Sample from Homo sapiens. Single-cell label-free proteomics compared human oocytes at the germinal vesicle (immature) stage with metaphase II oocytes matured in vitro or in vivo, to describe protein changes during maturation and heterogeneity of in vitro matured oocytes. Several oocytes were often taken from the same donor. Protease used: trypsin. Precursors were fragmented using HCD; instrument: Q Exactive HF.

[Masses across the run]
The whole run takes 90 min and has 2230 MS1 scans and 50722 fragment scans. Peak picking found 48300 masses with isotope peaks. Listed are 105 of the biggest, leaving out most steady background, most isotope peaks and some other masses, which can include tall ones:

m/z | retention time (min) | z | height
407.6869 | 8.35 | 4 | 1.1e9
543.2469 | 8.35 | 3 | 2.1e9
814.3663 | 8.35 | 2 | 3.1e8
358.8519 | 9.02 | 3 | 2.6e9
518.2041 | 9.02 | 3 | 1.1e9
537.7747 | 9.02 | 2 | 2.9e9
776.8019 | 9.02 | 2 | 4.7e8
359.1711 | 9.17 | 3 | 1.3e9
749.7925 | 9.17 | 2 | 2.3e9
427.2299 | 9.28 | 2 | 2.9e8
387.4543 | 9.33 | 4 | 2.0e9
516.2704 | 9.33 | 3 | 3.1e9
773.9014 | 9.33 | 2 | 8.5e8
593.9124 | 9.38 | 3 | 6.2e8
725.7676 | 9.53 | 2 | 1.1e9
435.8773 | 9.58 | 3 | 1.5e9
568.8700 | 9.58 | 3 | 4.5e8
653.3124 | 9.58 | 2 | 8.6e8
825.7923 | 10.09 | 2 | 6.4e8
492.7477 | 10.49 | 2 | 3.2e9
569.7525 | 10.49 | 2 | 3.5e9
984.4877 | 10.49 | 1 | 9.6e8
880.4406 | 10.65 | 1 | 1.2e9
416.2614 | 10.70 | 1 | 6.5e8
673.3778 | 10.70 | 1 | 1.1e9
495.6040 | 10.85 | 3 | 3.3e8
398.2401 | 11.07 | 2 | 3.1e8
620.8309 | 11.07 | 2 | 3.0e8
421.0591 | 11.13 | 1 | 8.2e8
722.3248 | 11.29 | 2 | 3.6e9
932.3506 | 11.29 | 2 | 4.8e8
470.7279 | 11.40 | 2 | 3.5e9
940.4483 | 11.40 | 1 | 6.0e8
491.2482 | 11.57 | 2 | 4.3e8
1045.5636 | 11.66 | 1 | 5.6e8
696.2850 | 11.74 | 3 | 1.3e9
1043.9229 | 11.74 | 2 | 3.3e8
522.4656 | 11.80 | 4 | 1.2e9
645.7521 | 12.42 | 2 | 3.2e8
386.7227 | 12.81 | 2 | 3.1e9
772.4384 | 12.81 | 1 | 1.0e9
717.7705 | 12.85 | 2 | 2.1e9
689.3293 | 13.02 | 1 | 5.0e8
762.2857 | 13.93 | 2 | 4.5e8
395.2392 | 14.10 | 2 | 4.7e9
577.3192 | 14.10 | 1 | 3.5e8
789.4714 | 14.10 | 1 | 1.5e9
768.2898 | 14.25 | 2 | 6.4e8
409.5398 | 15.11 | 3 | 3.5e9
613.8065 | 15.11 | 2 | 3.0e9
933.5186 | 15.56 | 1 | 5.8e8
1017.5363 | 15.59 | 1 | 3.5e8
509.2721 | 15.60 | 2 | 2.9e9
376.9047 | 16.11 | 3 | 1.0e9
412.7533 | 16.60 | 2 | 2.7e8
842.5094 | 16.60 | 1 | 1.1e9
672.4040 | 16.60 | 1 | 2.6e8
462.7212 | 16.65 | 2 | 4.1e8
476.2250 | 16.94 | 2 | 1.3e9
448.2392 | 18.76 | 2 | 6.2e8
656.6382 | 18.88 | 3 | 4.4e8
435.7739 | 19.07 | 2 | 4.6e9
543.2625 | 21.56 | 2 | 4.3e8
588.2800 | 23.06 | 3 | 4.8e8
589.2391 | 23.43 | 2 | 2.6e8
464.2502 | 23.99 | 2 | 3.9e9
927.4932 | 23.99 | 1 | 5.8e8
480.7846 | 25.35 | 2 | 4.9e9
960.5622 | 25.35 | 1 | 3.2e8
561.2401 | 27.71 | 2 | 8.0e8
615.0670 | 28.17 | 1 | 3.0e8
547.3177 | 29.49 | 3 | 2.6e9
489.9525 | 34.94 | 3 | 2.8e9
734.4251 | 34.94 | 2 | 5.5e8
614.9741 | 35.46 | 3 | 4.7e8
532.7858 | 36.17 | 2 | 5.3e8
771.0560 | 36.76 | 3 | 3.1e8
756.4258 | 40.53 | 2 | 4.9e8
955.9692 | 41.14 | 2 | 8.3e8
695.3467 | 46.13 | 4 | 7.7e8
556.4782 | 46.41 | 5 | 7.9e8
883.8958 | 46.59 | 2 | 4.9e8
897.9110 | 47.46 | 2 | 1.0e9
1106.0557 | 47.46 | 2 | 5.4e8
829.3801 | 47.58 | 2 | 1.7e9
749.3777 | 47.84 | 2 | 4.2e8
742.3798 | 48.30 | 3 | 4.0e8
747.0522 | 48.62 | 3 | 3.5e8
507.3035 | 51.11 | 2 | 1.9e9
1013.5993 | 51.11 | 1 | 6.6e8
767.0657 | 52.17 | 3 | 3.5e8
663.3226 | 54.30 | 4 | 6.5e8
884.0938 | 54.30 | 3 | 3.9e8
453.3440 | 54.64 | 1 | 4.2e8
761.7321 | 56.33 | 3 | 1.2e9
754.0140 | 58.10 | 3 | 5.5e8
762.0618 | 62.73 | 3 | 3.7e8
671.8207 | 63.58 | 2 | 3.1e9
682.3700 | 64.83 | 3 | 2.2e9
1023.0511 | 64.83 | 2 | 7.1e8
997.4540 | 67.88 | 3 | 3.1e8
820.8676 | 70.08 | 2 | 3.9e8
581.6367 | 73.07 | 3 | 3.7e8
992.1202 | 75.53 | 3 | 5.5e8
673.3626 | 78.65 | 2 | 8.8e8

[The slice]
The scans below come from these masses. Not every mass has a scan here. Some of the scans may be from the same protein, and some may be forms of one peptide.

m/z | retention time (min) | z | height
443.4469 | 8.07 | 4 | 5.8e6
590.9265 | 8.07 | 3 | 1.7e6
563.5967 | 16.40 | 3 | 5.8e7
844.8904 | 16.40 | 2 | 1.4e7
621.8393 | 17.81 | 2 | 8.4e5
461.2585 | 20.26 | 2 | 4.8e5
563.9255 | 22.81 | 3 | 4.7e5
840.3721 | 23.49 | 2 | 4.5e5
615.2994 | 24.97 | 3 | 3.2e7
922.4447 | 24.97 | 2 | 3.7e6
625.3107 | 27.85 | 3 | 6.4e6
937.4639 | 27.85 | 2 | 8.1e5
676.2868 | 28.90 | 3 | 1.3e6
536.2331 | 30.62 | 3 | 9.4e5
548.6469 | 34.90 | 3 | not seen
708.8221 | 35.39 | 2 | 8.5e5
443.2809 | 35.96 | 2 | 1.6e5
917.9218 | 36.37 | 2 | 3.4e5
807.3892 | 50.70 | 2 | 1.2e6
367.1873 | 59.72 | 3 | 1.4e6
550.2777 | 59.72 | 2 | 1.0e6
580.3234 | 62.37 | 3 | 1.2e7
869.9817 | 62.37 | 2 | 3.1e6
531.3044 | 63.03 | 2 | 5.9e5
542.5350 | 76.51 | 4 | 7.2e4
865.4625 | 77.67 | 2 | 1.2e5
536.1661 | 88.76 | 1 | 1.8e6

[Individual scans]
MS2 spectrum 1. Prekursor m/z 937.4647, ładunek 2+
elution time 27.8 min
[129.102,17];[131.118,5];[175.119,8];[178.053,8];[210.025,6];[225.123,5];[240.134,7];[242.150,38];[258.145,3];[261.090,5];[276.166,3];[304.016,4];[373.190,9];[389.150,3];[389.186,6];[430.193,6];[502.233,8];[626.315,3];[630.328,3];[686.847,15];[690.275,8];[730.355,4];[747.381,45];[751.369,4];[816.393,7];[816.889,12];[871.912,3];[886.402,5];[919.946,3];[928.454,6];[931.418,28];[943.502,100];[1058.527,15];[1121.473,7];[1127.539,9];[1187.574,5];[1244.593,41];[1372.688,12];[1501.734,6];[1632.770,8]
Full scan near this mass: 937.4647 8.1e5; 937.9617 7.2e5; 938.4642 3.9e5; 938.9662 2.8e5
Sequence: LQMEKGEDPVPTC[Carbamidomethyl]LTR (confidence 0.99)
Protein: NACHT, LRR and PYD domains-containing protein 2 (NLRP2, Q9NX02) (or a close relative)
Identified fragments: 175.119 y1+; 225.123 b2-NH3+; 240.134 internal EK-H2O; 242.150 b2+; 258.145 internal EK; 261.090 internal ME; 276.166 y2+; 373.190 b3+; 389.150 internal QME; 389.186 internal MEK; 430.193 internal KGED; 502.233 b4+; 630.328 b5+; 686.847 y12++; 730.355 y6-NH3+; 747.381 y6+; 751.369 y13++; 816.393 b7+; 816.889 y14++; 871.912 y15-H2O++; 928.454 p-H2O++; 931.418 b8+; 943.502 y8+; 1058.527 y9+; 1127.539 b10+; 1187.574 y10+; 1244.593 y11+; 1372.688 y12+; 1501.734 y13+; 1632.770 y14+

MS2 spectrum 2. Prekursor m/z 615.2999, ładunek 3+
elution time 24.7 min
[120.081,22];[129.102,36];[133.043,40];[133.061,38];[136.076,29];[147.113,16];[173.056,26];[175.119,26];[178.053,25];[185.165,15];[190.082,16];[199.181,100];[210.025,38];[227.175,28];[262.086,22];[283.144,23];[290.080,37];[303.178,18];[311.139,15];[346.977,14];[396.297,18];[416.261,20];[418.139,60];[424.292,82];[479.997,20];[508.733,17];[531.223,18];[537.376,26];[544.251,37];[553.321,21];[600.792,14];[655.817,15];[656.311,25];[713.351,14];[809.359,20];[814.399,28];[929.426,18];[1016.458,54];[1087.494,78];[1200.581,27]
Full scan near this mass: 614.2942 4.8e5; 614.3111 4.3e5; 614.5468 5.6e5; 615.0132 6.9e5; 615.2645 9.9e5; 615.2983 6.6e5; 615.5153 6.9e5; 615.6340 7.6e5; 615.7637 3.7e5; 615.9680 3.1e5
Sequence: ILC[Carbamidomethyl]EQIASDTC[Carbamidomethyl]HLQR (confidence 0.99)
Protein: NACHT, LRR and PYD domains-containing protein 2 (NLRP2, Q9NX02)
Identified fragments: 133.043 immonium C(cam); 175.119 y1+; 199.181 a2+; 227.175 b2+; 262.086 internal TC[Carbamidomethyl]; 290.080 internal C[Carbamidomethyl]E; 303.178 y2+; 416.261 y3+; 418.139 internal C[Carbamidomethyl]EQ; 508.733 y8++; 531.223 internal LC[Carbamidomethyl]EQ; 544.251 y9++; 553.321 y4+; 600.792 y10++; 655.817 y11-H2O++; 656.311 y11-NH3++; 713.351 y5+; 809.359 y13++; 814.399 y6+; 929.426 y7+; 1016.458 y8+; 1087.494 y9+; 1200.581 y10+

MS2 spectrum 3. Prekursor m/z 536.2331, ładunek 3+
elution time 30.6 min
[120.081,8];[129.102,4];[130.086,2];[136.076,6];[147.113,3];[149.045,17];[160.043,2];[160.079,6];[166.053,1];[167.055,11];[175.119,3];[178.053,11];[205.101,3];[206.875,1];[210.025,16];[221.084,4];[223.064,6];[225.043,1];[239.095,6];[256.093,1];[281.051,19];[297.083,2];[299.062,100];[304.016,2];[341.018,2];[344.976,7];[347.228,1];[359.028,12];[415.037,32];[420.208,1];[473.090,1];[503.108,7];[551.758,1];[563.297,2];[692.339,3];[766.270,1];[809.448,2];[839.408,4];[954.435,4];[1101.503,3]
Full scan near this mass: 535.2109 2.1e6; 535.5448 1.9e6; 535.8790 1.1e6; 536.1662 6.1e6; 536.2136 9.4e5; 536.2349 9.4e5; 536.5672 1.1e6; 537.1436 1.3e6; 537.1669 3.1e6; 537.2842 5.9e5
Sequence: MTGSEFDFEEMKR (confidence 0.90)
Protein: Rab GDP dissociation inhibitor beta (GDI2, P50395)
Identified fragments: 120.081 immonium F; 175.119 y1+; 205.101 a2+; 420.208 y6++; 563.297 y4+; 692.339 y5+; 839.408 y6+; 954.435 y7+; 1101.503 y8+

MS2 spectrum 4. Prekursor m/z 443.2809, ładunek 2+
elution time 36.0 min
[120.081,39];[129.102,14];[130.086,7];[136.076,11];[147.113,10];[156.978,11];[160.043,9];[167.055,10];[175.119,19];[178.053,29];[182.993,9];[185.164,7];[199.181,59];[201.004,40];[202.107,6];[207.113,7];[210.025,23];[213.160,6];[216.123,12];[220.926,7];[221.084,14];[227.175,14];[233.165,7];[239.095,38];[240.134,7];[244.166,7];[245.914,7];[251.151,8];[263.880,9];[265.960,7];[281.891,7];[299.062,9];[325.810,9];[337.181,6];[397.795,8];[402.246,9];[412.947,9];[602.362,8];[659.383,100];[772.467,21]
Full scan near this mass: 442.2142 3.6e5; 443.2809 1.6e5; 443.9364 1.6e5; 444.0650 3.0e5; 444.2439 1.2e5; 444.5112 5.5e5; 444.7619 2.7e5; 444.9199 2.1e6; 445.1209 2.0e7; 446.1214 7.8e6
Sequence: LLGSLLNR (confidence 0.99)
Protein: NACHT, LRR and PYD domains-containing protein 2 (NLRP2, Q9NX02)
Identified fragments: 175.119 y1+; 199.181 a2+; 227.175 b2+; 402.246 y3+; 602.362 y5+; 659.383 y6+; 772.467 y7+

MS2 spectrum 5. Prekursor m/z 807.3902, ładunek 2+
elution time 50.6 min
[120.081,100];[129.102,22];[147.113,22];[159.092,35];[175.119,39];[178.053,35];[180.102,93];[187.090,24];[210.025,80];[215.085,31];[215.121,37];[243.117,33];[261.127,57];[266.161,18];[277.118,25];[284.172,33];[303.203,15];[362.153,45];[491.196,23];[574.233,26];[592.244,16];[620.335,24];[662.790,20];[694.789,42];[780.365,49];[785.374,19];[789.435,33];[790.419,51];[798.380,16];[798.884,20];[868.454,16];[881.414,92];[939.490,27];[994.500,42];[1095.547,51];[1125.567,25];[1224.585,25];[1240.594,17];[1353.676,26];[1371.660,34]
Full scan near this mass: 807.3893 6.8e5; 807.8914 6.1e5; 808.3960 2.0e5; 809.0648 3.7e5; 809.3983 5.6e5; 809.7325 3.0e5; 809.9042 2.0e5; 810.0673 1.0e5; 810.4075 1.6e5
Sequence: M[Oxidation]LFE[Dehydrated]TLTC[Carbamidomethyl]SSGTLR (confidence 0.25)
Protein: NACHT, LRR and PYD domains-containing protein 2 (NLRP2, Q9NX02), if the peptide is right
Identified fragments: 120.081 immonium F; 175.119 y1+; 243.117 b2-H2O+; 261.127 b2+; 620.335 y6+; 780.365 y7+; 798.380 p-H2O++; 798.884 p-H2O++ isotope; 881.414 y8+; 994.500 y9+; 1095.547 y10+

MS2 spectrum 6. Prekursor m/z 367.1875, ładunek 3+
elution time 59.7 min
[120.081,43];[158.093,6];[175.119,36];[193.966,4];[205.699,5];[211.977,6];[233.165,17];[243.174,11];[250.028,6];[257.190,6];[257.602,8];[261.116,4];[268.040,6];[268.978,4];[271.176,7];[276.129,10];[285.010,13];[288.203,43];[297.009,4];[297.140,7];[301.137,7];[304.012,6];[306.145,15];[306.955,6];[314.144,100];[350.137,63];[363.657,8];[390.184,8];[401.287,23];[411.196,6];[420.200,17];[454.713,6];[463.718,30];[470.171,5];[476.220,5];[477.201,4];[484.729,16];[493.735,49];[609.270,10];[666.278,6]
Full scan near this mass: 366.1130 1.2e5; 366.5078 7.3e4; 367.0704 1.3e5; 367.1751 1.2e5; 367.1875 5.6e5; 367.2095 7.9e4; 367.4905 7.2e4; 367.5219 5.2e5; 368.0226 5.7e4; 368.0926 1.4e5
Sequence: LFLDGDILR with a calcium ion in place of two protons (+37.947 Da); the site is not settled (confidence 0.90)
Protein: NACHT, LRR and PYD domains-containing protein 2 (NLRP2, Q9NX02) (or a close relative)
Identified fragments: 120.081 immonium F; 158.093 y1-NH3+; 175.119 y1+; 233.165 a2+; 271.176 y2-NH3+; 288.203 y2+; 363.657 y6++; 401.287 y3+; 411.196 y7-H2O++; 420.200 y7++; 484.729 y8-H2O++; 493.735 y8++

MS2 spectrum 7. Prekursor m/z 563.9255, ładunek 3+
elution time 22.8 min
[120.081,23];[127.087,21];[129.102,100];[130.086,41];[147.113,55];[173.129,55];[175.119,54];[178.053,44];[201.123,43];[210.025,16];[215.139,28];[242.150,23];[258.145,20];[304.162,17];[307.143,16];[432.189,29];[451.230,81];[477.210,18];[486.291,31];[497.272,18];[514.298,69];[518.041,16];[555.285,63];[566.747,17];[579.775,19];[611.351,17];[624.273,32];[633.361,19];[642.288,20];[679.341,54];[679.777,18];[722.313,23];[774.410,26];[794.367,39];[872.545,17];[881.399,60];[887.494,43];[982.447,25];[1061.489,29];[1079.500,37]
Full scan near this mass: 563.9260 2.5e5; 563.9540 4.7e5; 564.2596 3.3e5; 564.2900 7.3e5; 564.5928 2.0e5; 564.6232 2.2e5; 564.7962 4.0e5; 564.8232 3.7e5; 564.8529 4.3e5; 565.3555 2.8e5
Sequence: LSLEN[Deamidated]C[Carbamidomethyl]HLTEANC[Carbamidomethyl]K (confidence 0.85)
Protein: NACHT, LRR and PYD domains-containing protein 2 (NLRP2, Q9NX02)
Identified fragments: 129.102 y1-H2O+; 130.086 y1-NH3+; 147.113 y1+; 173.129 a2+; 201.123 b2+; 307.143 y2+; 566.747 y9++; 679.777 y11-H2O++; 722.313 y6+

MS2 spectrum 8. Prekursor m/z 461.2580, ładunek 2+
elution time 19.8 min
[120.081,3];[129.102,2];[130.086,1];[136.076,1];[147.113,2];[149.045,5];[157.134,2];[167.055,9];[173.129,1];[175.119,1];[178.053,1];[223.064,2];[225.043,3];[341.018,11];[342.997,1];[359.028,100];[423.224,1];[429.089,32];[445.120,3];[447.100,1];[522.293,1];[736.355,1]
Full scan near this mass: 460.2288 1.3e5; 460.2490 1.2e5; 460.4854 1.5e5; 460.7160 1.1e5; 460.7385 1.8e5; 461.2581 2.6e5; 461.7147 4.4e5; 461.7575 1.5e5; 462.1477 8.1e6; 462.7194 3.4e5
Sequence: ASLQVFEK (confidence 0.85)
Protein: NACHT, LRR and PYD domains-containing protein 2 (NLRP2, Q9NX02)
Identified fragments: 120.081 immonium F; 129.102 y1-H2O+; 130.086 y1-NH3+; 147.113 y1+; 423.224 y3+; 522.293 y4+

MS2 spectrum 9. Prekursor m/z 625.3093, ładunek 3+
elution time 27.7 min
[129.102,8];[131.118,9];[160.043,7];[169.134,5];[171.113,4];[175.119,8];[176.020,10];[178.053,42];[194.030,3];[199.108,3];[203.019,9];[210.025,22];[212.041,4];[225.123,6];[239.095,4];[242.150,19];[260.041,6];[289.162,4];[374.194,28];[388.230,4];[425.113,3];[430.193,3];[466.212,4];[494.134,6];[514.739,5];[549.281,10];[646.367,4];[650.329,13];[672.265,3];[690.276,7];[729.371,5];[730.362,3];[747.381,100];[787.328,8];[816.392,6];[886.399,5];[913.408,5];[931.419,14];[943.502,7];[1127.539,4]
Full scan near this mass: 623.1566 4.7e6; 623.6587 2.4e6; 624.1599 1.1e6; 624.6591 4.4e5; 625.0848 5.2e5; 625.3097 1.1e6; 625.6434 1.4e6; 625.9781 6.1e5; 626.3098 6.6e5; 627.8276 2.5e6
Same neutral mass as scan 1, in a different charge state and at about the same time. Shared peaks include that scan's b2+, b7+, b8+, b10+, y1+, y6+ and y8+.
Sequence: LQMEKGEDPVPTC[Carbamidomethyl]LTR (confidence 0.99)
Protein: NACHT, LRR and PYD domains-containing protein 2 (NLRP2, Q9NX02) (or a close relative)
Identified fragments: 171.113 internal PT-CO; 175.119 y1+; 199.108 internal PT; 225.123 b2-NH3+; 242.150 b2+; 374.194 y6++; 430.193 internal KGED; 466.212 b8++; 514.739 b9++; 549.281 y4+; 650.329 y5+; 729.371 y6-H2O+; 747.381 y6+; 816.392 b7+; 913.408 b8-H2O+; 931.419 b8+; 943.502 y8+; 1127.539 b10+

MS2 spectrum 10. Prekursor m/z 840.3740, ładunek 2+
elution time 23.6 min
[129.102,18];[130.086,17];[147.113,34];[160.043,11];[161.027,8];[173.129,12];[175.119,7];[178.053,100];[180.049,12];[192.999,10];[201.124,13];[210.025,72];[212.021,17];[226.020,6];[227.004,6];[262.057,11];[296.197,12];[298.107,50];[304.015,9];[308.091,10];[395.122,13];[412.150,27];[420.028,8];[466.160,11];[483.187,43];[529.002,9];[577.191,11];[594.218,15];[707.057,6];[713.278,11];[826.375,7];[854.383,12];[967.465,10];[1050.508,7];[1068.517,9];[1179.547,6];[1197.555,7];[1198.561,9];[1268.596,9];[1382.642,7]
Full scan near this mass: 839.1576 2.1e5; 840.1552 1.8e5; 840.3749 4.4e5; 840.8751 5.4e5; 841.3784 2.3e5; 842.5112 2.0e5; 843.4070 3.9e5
Sequence: LSLENC[Carbamidomethyl]HLTEANC[Trioxidation]K (confidence 0.90)
Protein: NACHT, LRR and PYD domains-containing protein 2 (NLRP2, Q9NX02)
Identified fragments: 129.102 y1-H2O+; 130.086 y1-NH3+; 147.113 y1+; 173.129 a2+; 201.124 b2+; 296.197 b3-H2O+; 298.107 y2+; 395.122 y3-NH3+; 412.150 y3+; 466.160 y4-NH3+; 483.187 y4+; 594.218 y5-H2O+; 713.278 y6+; 854.383 b7+; 967.465 b8+; 1050.508 b9-H2O+; 1068.517 b9+; 1179.547 b10-H2O+; 1197.555 b10+; 1198.561 b10+ isotope; 1268.596 b11+; 1382.642 b12+

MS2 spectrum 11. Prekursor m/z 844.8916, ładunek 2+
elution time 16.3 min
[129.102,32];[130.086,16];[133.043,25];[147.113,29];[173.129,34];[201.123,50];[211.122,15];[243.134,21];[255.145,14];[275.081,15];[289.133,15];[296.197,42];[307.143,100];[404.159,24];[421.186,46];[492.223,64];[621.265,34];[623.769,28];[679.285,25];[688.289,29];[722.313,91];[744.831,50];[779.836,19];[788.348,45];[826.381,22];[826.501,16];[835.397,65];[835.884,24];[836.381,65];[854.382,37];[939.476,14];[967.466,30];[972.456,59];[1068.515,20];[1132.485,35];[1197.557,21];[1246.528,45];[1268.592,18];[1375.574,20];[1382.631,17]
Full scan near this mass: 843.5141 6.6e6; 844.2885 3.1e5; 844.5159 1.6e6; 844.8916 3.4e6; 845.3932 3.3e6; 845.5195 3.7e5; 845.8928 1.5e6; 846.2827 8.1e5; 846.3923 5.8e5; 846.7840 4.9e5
Against scan 7, the neutral mass is about 0.99 Da lighter. Recurring here: scan 7's b2+, y1+, y2+ and y6+.
Sequence: LSLENC[Carbamidomethyl]HLTEANC[Carbamidomethyl]K (confidence 0.99)
Protein: NACHT, LRR and PYD domains-containing protein 2 (NLRP2, Q9NX02)
Identified fragments: 129.102 y1-H2O+; 130.086 y1-NH3+; 133.043 immonium C(cam); 147.113 y1+; 173.129 a2+; 201.123 b2+; 243.134 internal LE; 275.081 internal NC[Carbamidomethyl]; 289.133 y2-H2O+; 296.197 b3-H2O+; 307.143 y2+; 404.159 y3-NH3+; 421.186 y3+; 492.223 y4+; 621.265 y5+; 623.769 y10++; 679.285 y11-H2O++; 688.289 y11++; 722.313 y6+; 744.831 y12++; 779.836 y13-NH3++; 788.348 y13++; 835.397 y7+; 835.884 p-H2O++; 836.381 p-NH3++; 854.382 b7+; 939.476 a8+; 967.466 b8+; 972.456 y8+; 1068.515 b9+; 1132.485 y9+; 1197.557 b10+; 1246.528 y10+; 1268.592 b11+; 1375.574 y11+; 1382.631 b12+

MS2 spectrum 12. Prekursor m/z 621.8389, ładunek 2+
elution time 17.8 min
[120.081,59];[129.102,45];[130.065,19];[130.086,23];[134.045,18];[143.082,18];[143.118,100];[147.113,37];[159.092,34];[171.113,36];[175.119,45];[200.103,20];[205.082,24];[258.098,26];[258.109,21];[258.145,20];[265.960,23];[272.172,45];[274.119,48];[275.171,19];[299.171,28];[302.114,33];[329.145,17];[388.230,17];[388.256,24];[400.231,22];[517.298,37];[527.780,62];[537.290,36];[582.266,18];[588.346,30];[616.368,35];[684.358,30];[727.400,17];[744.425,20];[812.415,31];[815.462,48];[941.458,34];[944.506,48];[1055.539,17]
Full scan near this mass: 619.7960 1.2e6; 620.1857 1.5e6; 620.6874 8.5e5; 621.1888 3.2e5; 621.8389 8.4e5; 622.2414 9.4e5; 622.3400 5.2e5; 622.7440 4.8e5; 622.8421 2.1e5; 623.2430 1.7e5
Sequence: GIQEAQVELQK (confidence 0.99)
Protein: Pyridoxal-dependent decarboxylase domain-containing protein 1 (PDXDC1, Q6P996)
Identified fragments: 129.102 y1-H2O+; 130.086 y1-NH3+; 143.118 a2+; 147.113 y1+; 171.113 b2+; 200.103 internal AQ; 258.109 internal QE; 258.145 y2-NH3+; 275.171 y2+; 299.171 b3+; 329.145 internal QEA; 388.256 y3+; 517.298 y4+; 527.780 y9-H2O++; 616.368 y5+; 727.400 y6-NH3+; 744.425 y6+; 815.462 y7+; 944.506 y8+; 1055.539 y9-NH3+

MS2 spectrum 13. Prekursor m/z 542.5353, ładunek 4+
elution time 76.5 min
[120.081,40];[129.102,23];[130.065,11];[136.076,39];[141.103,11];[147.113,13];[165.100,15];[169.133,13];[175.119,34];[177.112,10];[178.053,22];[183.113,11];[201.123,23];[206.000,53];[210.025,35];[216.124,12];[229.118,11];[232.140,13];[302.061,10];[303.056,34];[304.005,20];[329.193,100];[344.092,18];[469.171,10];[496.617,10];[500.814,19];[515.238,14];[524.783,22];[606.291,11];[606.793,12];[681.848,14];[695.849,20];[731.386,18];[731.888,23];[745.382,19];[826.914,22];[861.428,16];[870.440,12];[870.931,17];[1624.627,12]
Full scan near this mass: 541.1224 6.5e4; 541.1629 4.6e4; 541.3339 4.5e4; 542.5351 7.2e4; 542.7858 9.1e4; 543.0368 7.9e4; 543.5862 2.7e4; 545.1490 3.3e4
Sequence: DLEKPFLLPVEAVYSVPGR plus a calcium ion in place of two protons (+37.947 Da), site not determined (confidence 0.90)
Protein: Elongation factor Tu, mitochondrial (TUFM, P49411)
Identified fragments: 120.081 immonium F; 136.076 immonium Y; 165.100 y3++; 175.119 y1+; 201.123 a2+; 229.118 b2+; 232.140 y2+; 329.193 y3+; 606.291 y11++; 606.793 y11++ isotope; 695.849 b12++; 745.382 b13++; 826.914 b14++; 861.428 b15-H2O++

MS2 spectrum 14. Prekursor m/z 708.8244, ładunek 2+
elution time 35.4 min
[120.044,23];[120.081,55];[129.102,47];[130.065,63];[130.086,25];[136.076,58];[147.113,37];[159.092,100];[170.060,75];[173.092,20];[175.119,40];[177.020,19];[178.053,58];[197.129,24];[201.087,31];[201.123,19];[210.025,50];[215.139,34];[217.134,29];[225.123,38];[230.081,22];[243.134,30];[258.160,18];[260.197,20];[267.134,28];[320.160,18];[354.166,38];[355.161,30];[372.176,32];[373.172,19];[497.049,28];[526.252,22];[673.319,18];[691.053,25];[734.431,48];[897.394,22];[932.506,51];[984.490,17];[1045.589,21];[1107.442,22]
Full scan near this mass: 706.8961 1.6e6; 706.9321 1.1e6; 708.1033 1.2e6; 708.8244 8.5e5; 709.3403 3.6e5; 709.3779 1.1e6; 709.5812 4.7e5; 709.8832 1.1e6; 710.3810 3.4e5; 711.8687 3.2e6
Sequence: unknown

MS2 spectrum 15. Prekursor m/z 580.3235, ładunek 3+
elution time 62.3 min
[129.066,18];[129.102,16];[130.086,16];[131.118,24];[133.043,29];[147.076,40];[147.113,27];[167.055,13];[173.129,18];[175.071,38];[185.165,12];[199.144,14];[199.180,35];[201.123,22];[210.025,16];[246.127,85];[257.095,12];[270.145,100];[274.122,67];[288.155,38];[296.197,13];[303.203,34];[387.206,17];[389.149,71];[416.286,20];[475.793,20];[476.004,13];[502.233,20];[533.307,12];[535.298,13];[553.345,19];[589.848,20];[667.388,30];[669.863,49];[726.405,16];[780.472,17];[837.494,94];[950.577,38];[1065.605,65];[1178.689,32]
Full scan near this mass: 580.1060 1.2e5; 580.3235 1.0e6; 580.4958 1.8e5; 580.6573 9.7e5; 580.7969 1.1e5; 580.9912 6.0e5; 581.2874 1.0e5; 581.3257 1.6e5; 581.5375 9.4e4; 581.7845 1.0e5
Sequence: SSLLC[Carbamidomethyl]LDLGLNHIGVK (confidence 0.99)
Protein: NACHT, LRR and PYD domains-containing protein 2 (NLRP2, Q9NX02)
Identified fragments: 129.102 y1-H2O+; 130.086 y1-NH3+; 133.043 immonium C(cam); 147.076 a2+; 147.113 y1+; 173.129 internal SL-CO; 175.071 b2+; 201.123 internal SL; 246.127 internal LC[Carbamidomethyl]-CO; 270.145 b3-H2O+; 274.122 internal LC[Carbamidomethyl]; 288.155 b3+; 303.203 y3+; 387.206 internal LLC[Carbamidomethyl]; 389.149 internal C[Carbamidomethyl]LD; 416.286 y4+; 475.793 y9++; 502.233 internal LC[Carbamidomethyl]LD; 533.307 y10++; 553.345 y5+; 589.848 y11++; 667.388 y6+; 669.863 y12++; 726.405 y13++; 780.472 y7+; 837.494 y8+; 950.577 y9+; 1065.605 y10+; 1178.689 y11+

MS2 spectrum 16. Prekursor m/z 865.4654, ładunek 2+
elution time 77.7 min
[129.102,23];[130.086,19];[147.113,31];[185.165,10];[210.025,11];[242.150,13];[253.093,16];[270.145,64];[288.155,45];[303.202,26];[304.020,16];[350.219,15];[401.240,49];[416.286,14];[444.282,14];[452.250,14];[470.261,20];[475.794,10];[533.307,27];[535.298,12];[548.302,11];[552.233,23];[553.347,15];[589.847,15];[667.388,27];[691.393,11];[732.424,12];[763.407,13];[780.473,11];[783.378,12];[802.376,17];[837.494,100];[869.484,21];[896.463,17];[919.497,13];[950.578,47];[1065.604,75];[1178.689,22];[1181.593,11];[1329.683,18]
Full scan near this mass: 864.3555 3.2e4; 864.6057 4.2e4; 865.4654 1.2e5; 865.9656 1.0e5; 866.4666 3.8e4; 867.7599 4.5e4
Compared with scan 15, this peptide measures about 9.03 Da lighter. Recurring here: scan 15's y7+, y8+, y9+, y9++, y10+, y10++, y11+ and y11++.
Sequence: SSLLC[Trioxidation]LDLGLNHIGVK (confidence 0.90)
Protein: NACHT, LRR and PYD domains-containing protein 2 (NLRP2, Q9NX02)
Identified fragments: 129.102 y1-H2O+; 130.086 y1-NH3+; 147.113 y1+; 270.145 b3-H2O+; 288.155 b3+; 303.202 y3+; 401.240 b4+; 416.286 y4+; 475.794 y9++; 533.307 y10++; 552.233 b5+; 553.347 y5+; 589.847 y11++; 667.388 y6+; 780.473 y7+; 837.494 y8+; 950.578 y9+; 1065.604 y10+; 1178.689 y11+; 1329.683 y12+

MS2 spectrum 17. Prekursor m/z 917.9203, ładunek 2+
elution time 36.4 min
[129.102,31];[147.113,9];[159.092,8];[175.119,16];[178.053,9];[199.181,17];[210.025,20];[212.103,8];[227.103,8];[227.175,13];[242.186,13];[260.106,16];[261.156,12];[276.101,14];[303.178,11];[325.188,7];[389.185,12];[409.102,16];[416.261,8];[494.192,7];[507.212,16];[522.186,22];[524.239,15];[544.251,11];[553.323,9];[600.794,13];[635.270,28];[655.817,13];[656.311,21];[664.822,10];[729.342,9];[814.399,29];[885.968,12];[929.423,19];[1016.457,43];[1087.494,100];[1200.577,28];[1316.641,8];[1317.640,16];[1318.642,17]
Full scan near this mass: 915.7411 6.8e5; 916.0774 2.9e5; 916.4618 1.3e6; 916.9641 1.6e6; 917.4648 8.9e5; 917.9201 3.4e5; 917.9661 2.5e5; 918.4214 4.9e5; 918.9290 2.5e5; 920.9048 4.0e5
Relative to scan 2, the neutral mass is about 9.05 Da lighter. Recurring here: scan 2's y4+, y6+, y7+, y8+, y9+, y9++, y10+ and y10++.
Sequence: ILC[Trioxidation]EQIASDTC[Carbamidomethyl]HLQR (confidence 0.90)
Protein: NACHT, LRR and PYD domains-containing protein 2 (NLRP2, Q9NX02)
Identified fragments: 175.119 y1+; 199.181 a2+; 227.175 b2+; 303.178 y2+; 409.102 internal C[Trioxidation]EQ; 416.261 y3+; 507.212 b4+; 522.186 internal LC[Trioxidation]EQ; 544.251 y9++; 553.323 y4+; 600.794 y10++; 635.270 b5+; 655.817 y11-H2O++; 656.311 y11-NH3++; 664.822 y11++; 729.342 y12++; 814.399 y6+; 929.423 y7+; 1016.457 y8+; 1087.494 y9+; 1200.577 y10+

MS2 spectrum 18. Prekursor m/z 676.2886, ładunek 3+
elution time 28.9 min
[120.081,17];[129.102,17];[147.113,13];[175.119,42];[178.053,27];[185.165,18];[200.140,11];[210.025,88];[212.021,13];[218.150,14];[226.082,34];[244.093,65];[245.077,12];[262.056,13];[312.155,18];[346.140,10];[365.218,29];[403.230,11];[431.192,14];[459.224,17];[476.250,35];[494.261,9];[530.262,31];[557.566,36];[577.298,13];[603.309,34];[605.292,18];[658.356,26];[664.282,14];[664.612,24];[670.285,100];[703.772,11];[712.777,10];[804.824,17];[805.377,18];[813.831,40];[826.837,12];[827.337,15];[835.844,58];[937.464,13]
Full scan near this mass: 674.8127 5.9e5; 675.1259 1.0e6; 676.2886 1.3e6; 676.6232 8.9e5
Sequence: ENLPENVTASESDAEVER with a calcium ion in place of two protons (+37.947 Da) (unlocalised) (confidence 0.40)
Protein: NACHT, LRR and PYD domains-containing protein 2 (NLRP2, Q9NX02), if the peptide is right
Identified fragments: 175.119 y1+; 226.082 b2-H2O+; 244.093 b2+; 403.230 y3+; 557.566 y15+++; 603.309 y5+; 670.285 p-H2O+++; 826.837 y15-H2O++; 827.337 y15-NH3++; 835.844 y15++

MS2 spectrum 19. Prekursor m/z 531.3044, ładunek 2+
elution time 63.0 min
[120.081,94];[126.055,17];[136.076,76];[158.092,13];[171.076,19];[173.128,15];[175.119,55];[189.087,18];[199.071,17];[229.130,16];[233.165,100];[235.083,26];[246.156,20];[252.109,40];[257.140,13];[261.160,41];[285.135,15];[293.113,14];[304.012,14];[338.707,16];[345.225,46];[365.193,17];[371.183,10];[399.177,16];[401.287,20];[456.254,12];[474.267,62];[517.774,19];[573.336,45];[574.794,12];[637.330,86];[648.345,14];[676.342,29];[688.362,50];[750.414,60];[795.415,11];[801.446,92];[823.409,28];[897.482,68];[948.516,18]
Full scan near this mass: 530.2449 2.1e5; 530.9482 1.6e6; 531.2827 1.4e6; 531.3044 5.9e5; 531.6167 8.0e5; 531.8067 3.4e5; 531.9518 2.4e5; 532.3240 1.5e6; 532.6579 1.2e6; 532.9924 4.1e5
Sequence: LFLDGDILR (confidence 0.99)
Protein: NACHT, LRR and PYD domains-containing protein 2 (NLRP2, Q9NX02) (or a close relative)
Identified fragments: 120.081 immonium F; 158.092 y1-NH3+; 175.119 y1+; 233.165 a2+; 261.160 b2+; 401.287 y3+; 573.336 y5+; 688.362 y6+; 801.446 y7+; 948.516 y8+
Looks chimeric with: ESLLNHFLYEVAR (3+), giving 246.156 y2+; 345.225 y3+; 474.267 y4+; 637.330 y5+; 750.414 y6+; 897.482 y7+

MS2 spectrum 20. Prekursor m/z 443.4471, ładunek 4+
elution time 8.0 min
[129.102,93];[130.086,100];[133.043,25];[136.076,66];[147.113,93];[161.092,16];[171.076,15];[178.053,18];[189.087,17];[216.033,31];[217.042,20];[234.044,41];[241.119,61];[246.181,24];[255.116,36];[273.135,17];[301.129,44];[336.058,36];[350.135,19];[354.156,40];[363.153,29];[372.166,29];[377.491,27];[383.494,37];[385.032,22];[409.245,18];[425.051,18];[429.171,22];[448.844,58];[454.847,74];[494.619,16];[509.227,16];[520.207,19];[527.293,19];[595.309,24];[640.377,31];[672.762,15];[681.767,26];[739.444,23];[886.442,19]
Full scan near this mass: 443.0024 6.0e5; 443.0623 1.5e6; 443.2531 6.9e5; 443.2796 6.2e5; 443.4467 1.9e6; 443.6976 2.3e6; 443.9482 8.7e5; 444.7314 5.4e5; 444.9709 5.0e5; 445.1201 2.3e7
Sequence: HYAHTDC[Carbamidomethyl]PGHADYVK (confidence 0.99)
Protein: Elongation factor Tu, mitochondrial (TUFM, P49411)
Identified fragments: 129.102 y1-H2O+; 130.086 y1-NH3+; 133.043 immonium C(cam); 136.076 immonium Y; 147.113 y1+; 246.181 y2+; 255.116 b4++; 273.135 a2+; 301.129 b2+; 350.135 internal ADY; 354.156 b3-H2O+; 363.153 b6++; 372.166 b3+; 409.245 y3+; 454.847 b12+++; 509.227 b4+; 520.207 b9++; 595.309 y5+; 672.762 b12-H2O++; 681.767 b12++; 886.442 y8+

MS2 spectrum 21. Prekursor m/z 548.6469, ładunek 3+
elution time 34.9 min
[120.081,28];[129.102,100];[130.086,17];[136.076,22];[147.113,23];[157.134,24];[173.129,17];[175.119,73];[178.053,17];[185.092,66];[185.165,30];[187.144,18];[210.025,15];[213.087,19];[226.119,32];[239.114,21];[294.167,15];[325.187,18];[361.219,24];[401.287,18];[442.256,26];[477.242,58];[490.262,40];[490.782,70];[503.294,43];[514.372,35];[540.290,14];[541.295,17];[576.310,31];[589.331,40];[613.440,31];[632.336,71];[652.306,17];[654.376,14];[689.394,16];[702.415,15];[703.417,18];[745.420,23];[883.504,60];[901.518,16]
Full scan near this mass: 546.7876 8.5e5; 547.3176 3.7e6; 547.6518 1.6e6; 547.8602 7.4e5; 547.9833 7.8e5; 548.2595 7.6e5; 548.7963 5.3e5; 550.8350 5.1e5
Sequence: AIKPSVEATLESIQR at M+2 (confidence 0.90)
Protein: Protein FAM13A (FAM13A, O94988)
Identified fragments: 157.134 a2+; 175.119 y1+; 503.294 y4+; 632.336 y5+; 745.420 y6+

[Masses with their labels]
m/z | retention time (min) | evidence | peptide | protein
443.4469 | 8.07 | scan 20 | HYAHTDC[Carbamidomethyl]PGHADYVK | TUFM
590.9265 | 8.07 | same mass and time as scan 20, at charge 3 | HYAHTDC[Carbamidomethyl]PGHADYVK | TUFM
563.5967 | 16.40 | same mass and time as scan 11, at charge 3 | LSLENC[Carbamidomethyl]HLTEANC[Carbamidomethyl]K | NLRP2
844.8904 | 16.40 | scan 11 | LSLENC[Carbamidomethyl]HLTEANC[Carbamidomethyl]K | NLRP2
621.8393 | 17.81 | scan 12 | GIQEAQVELQK | PDXDC1
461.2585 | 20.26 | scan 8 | ASLQVFEK | NLRP2
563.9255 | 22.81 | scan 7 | LSLEN[Deamidated]C[Carbamidomethyl]HLTEANC[Carbamidomethyl]K | NLRP2
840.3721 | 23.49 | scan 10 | LSLENC[Carbamidomethyl]HLTEANC[Trioxidation]K | NLRP2
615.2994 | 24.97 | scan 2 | ILC[Carbamidomethyl]EQIASDTC[Carbamidomethyl]HLQR | NLRP2
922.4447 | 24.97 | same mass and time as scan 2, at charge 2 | ILC[Carbamidomethyl]EQIASDTC[Carbamidomethyl]HLQR | NLRP2
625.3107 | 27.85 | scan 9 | LQMEKGEDPVPTC[Carbamidomethyl]LTR | NLRP2 (or a close relative)
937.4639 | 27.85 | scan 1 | LQMEKGEDPVPTC[Carbamidomethyl]LTR | NLRP2 (or a close relative)
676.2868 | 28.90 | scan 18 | ENLPENVTASESDAEVER with a calcium ion in place of two protons (+37.947 Da); the site is not settled (only a guess) | NLRP2, if the peptide is right
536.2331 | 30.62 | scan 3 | MTGSEFDFEEMKR | GDI2
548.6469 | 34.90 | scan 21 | AIKPSVEATLESIQR at M+2 | FAM13A
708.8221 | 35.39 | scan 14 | unlabelled | -
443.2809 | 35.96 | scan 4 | LLGSLLNR | NLRP2
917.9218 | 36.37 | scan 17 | ILC[Trioxidation]EQIASDTC[Carbamidomethyl]HLQR | NLRP2
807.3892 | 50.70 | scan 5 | M[Oxidation]LFE[Dehydrated]TLTC[Carbamidomethyl]SSGTLR (only a guess) | NLRP2, if the peptide is right
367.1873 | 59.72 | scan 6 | LFLDGDILR plus a calcium ion in place of two protons (+37.947 Da), site not determined | NLRP2 (or a close relative)
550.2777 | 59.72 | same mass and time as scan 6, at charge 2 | LFLDGDILR with a calcium ion in place of two protons (+37.947 Da); the site is not settled | NLRP2 (or a close relative)
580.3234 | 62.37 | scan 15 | SSLLC[Carbamidomethyl]LDLGLNHIGVK | NLRP2
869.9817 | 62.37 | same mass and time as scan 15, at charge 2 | SSLLC[Carbamidomethyl]LDLGLNHIGVK | NLRP2
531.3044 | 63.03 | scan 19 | LFLDGDILR | NLRP2 (or a close relative)
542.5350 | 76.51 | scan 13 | DLEKPFLLPVEAVYSVPGR with a calcium ion in place of two protons (+37.947 Da); the site is not settled | TUFM
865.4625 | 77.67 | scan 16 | SSLLC[Trioxidation]LDLGLNHIGVK | NLRP2
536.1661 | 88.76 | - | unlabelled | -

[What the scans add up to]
- Scans 1, 2, 4, 6, 7, 8, 9, 10, 11, 15, 16, 17 and 19: 7 peptides of NACHT, LRR and PYD domains-containing protein 2 (NLRP2, Q9NX02). These scans cover residues 71-78, 317-324, 410-425, 482-490, 718-732, 845-858 and 925-940 of its 1062 residues. 2 of the peptides could also come from a close relative. Scans 5 and 18 may belong here too.
- Scans 13 and 20: 2 peptides of Elongation factor Tu, mitochondrial (TUFM, P49411). These scans cover residues 124-138 and 256-274 of its 455 residues.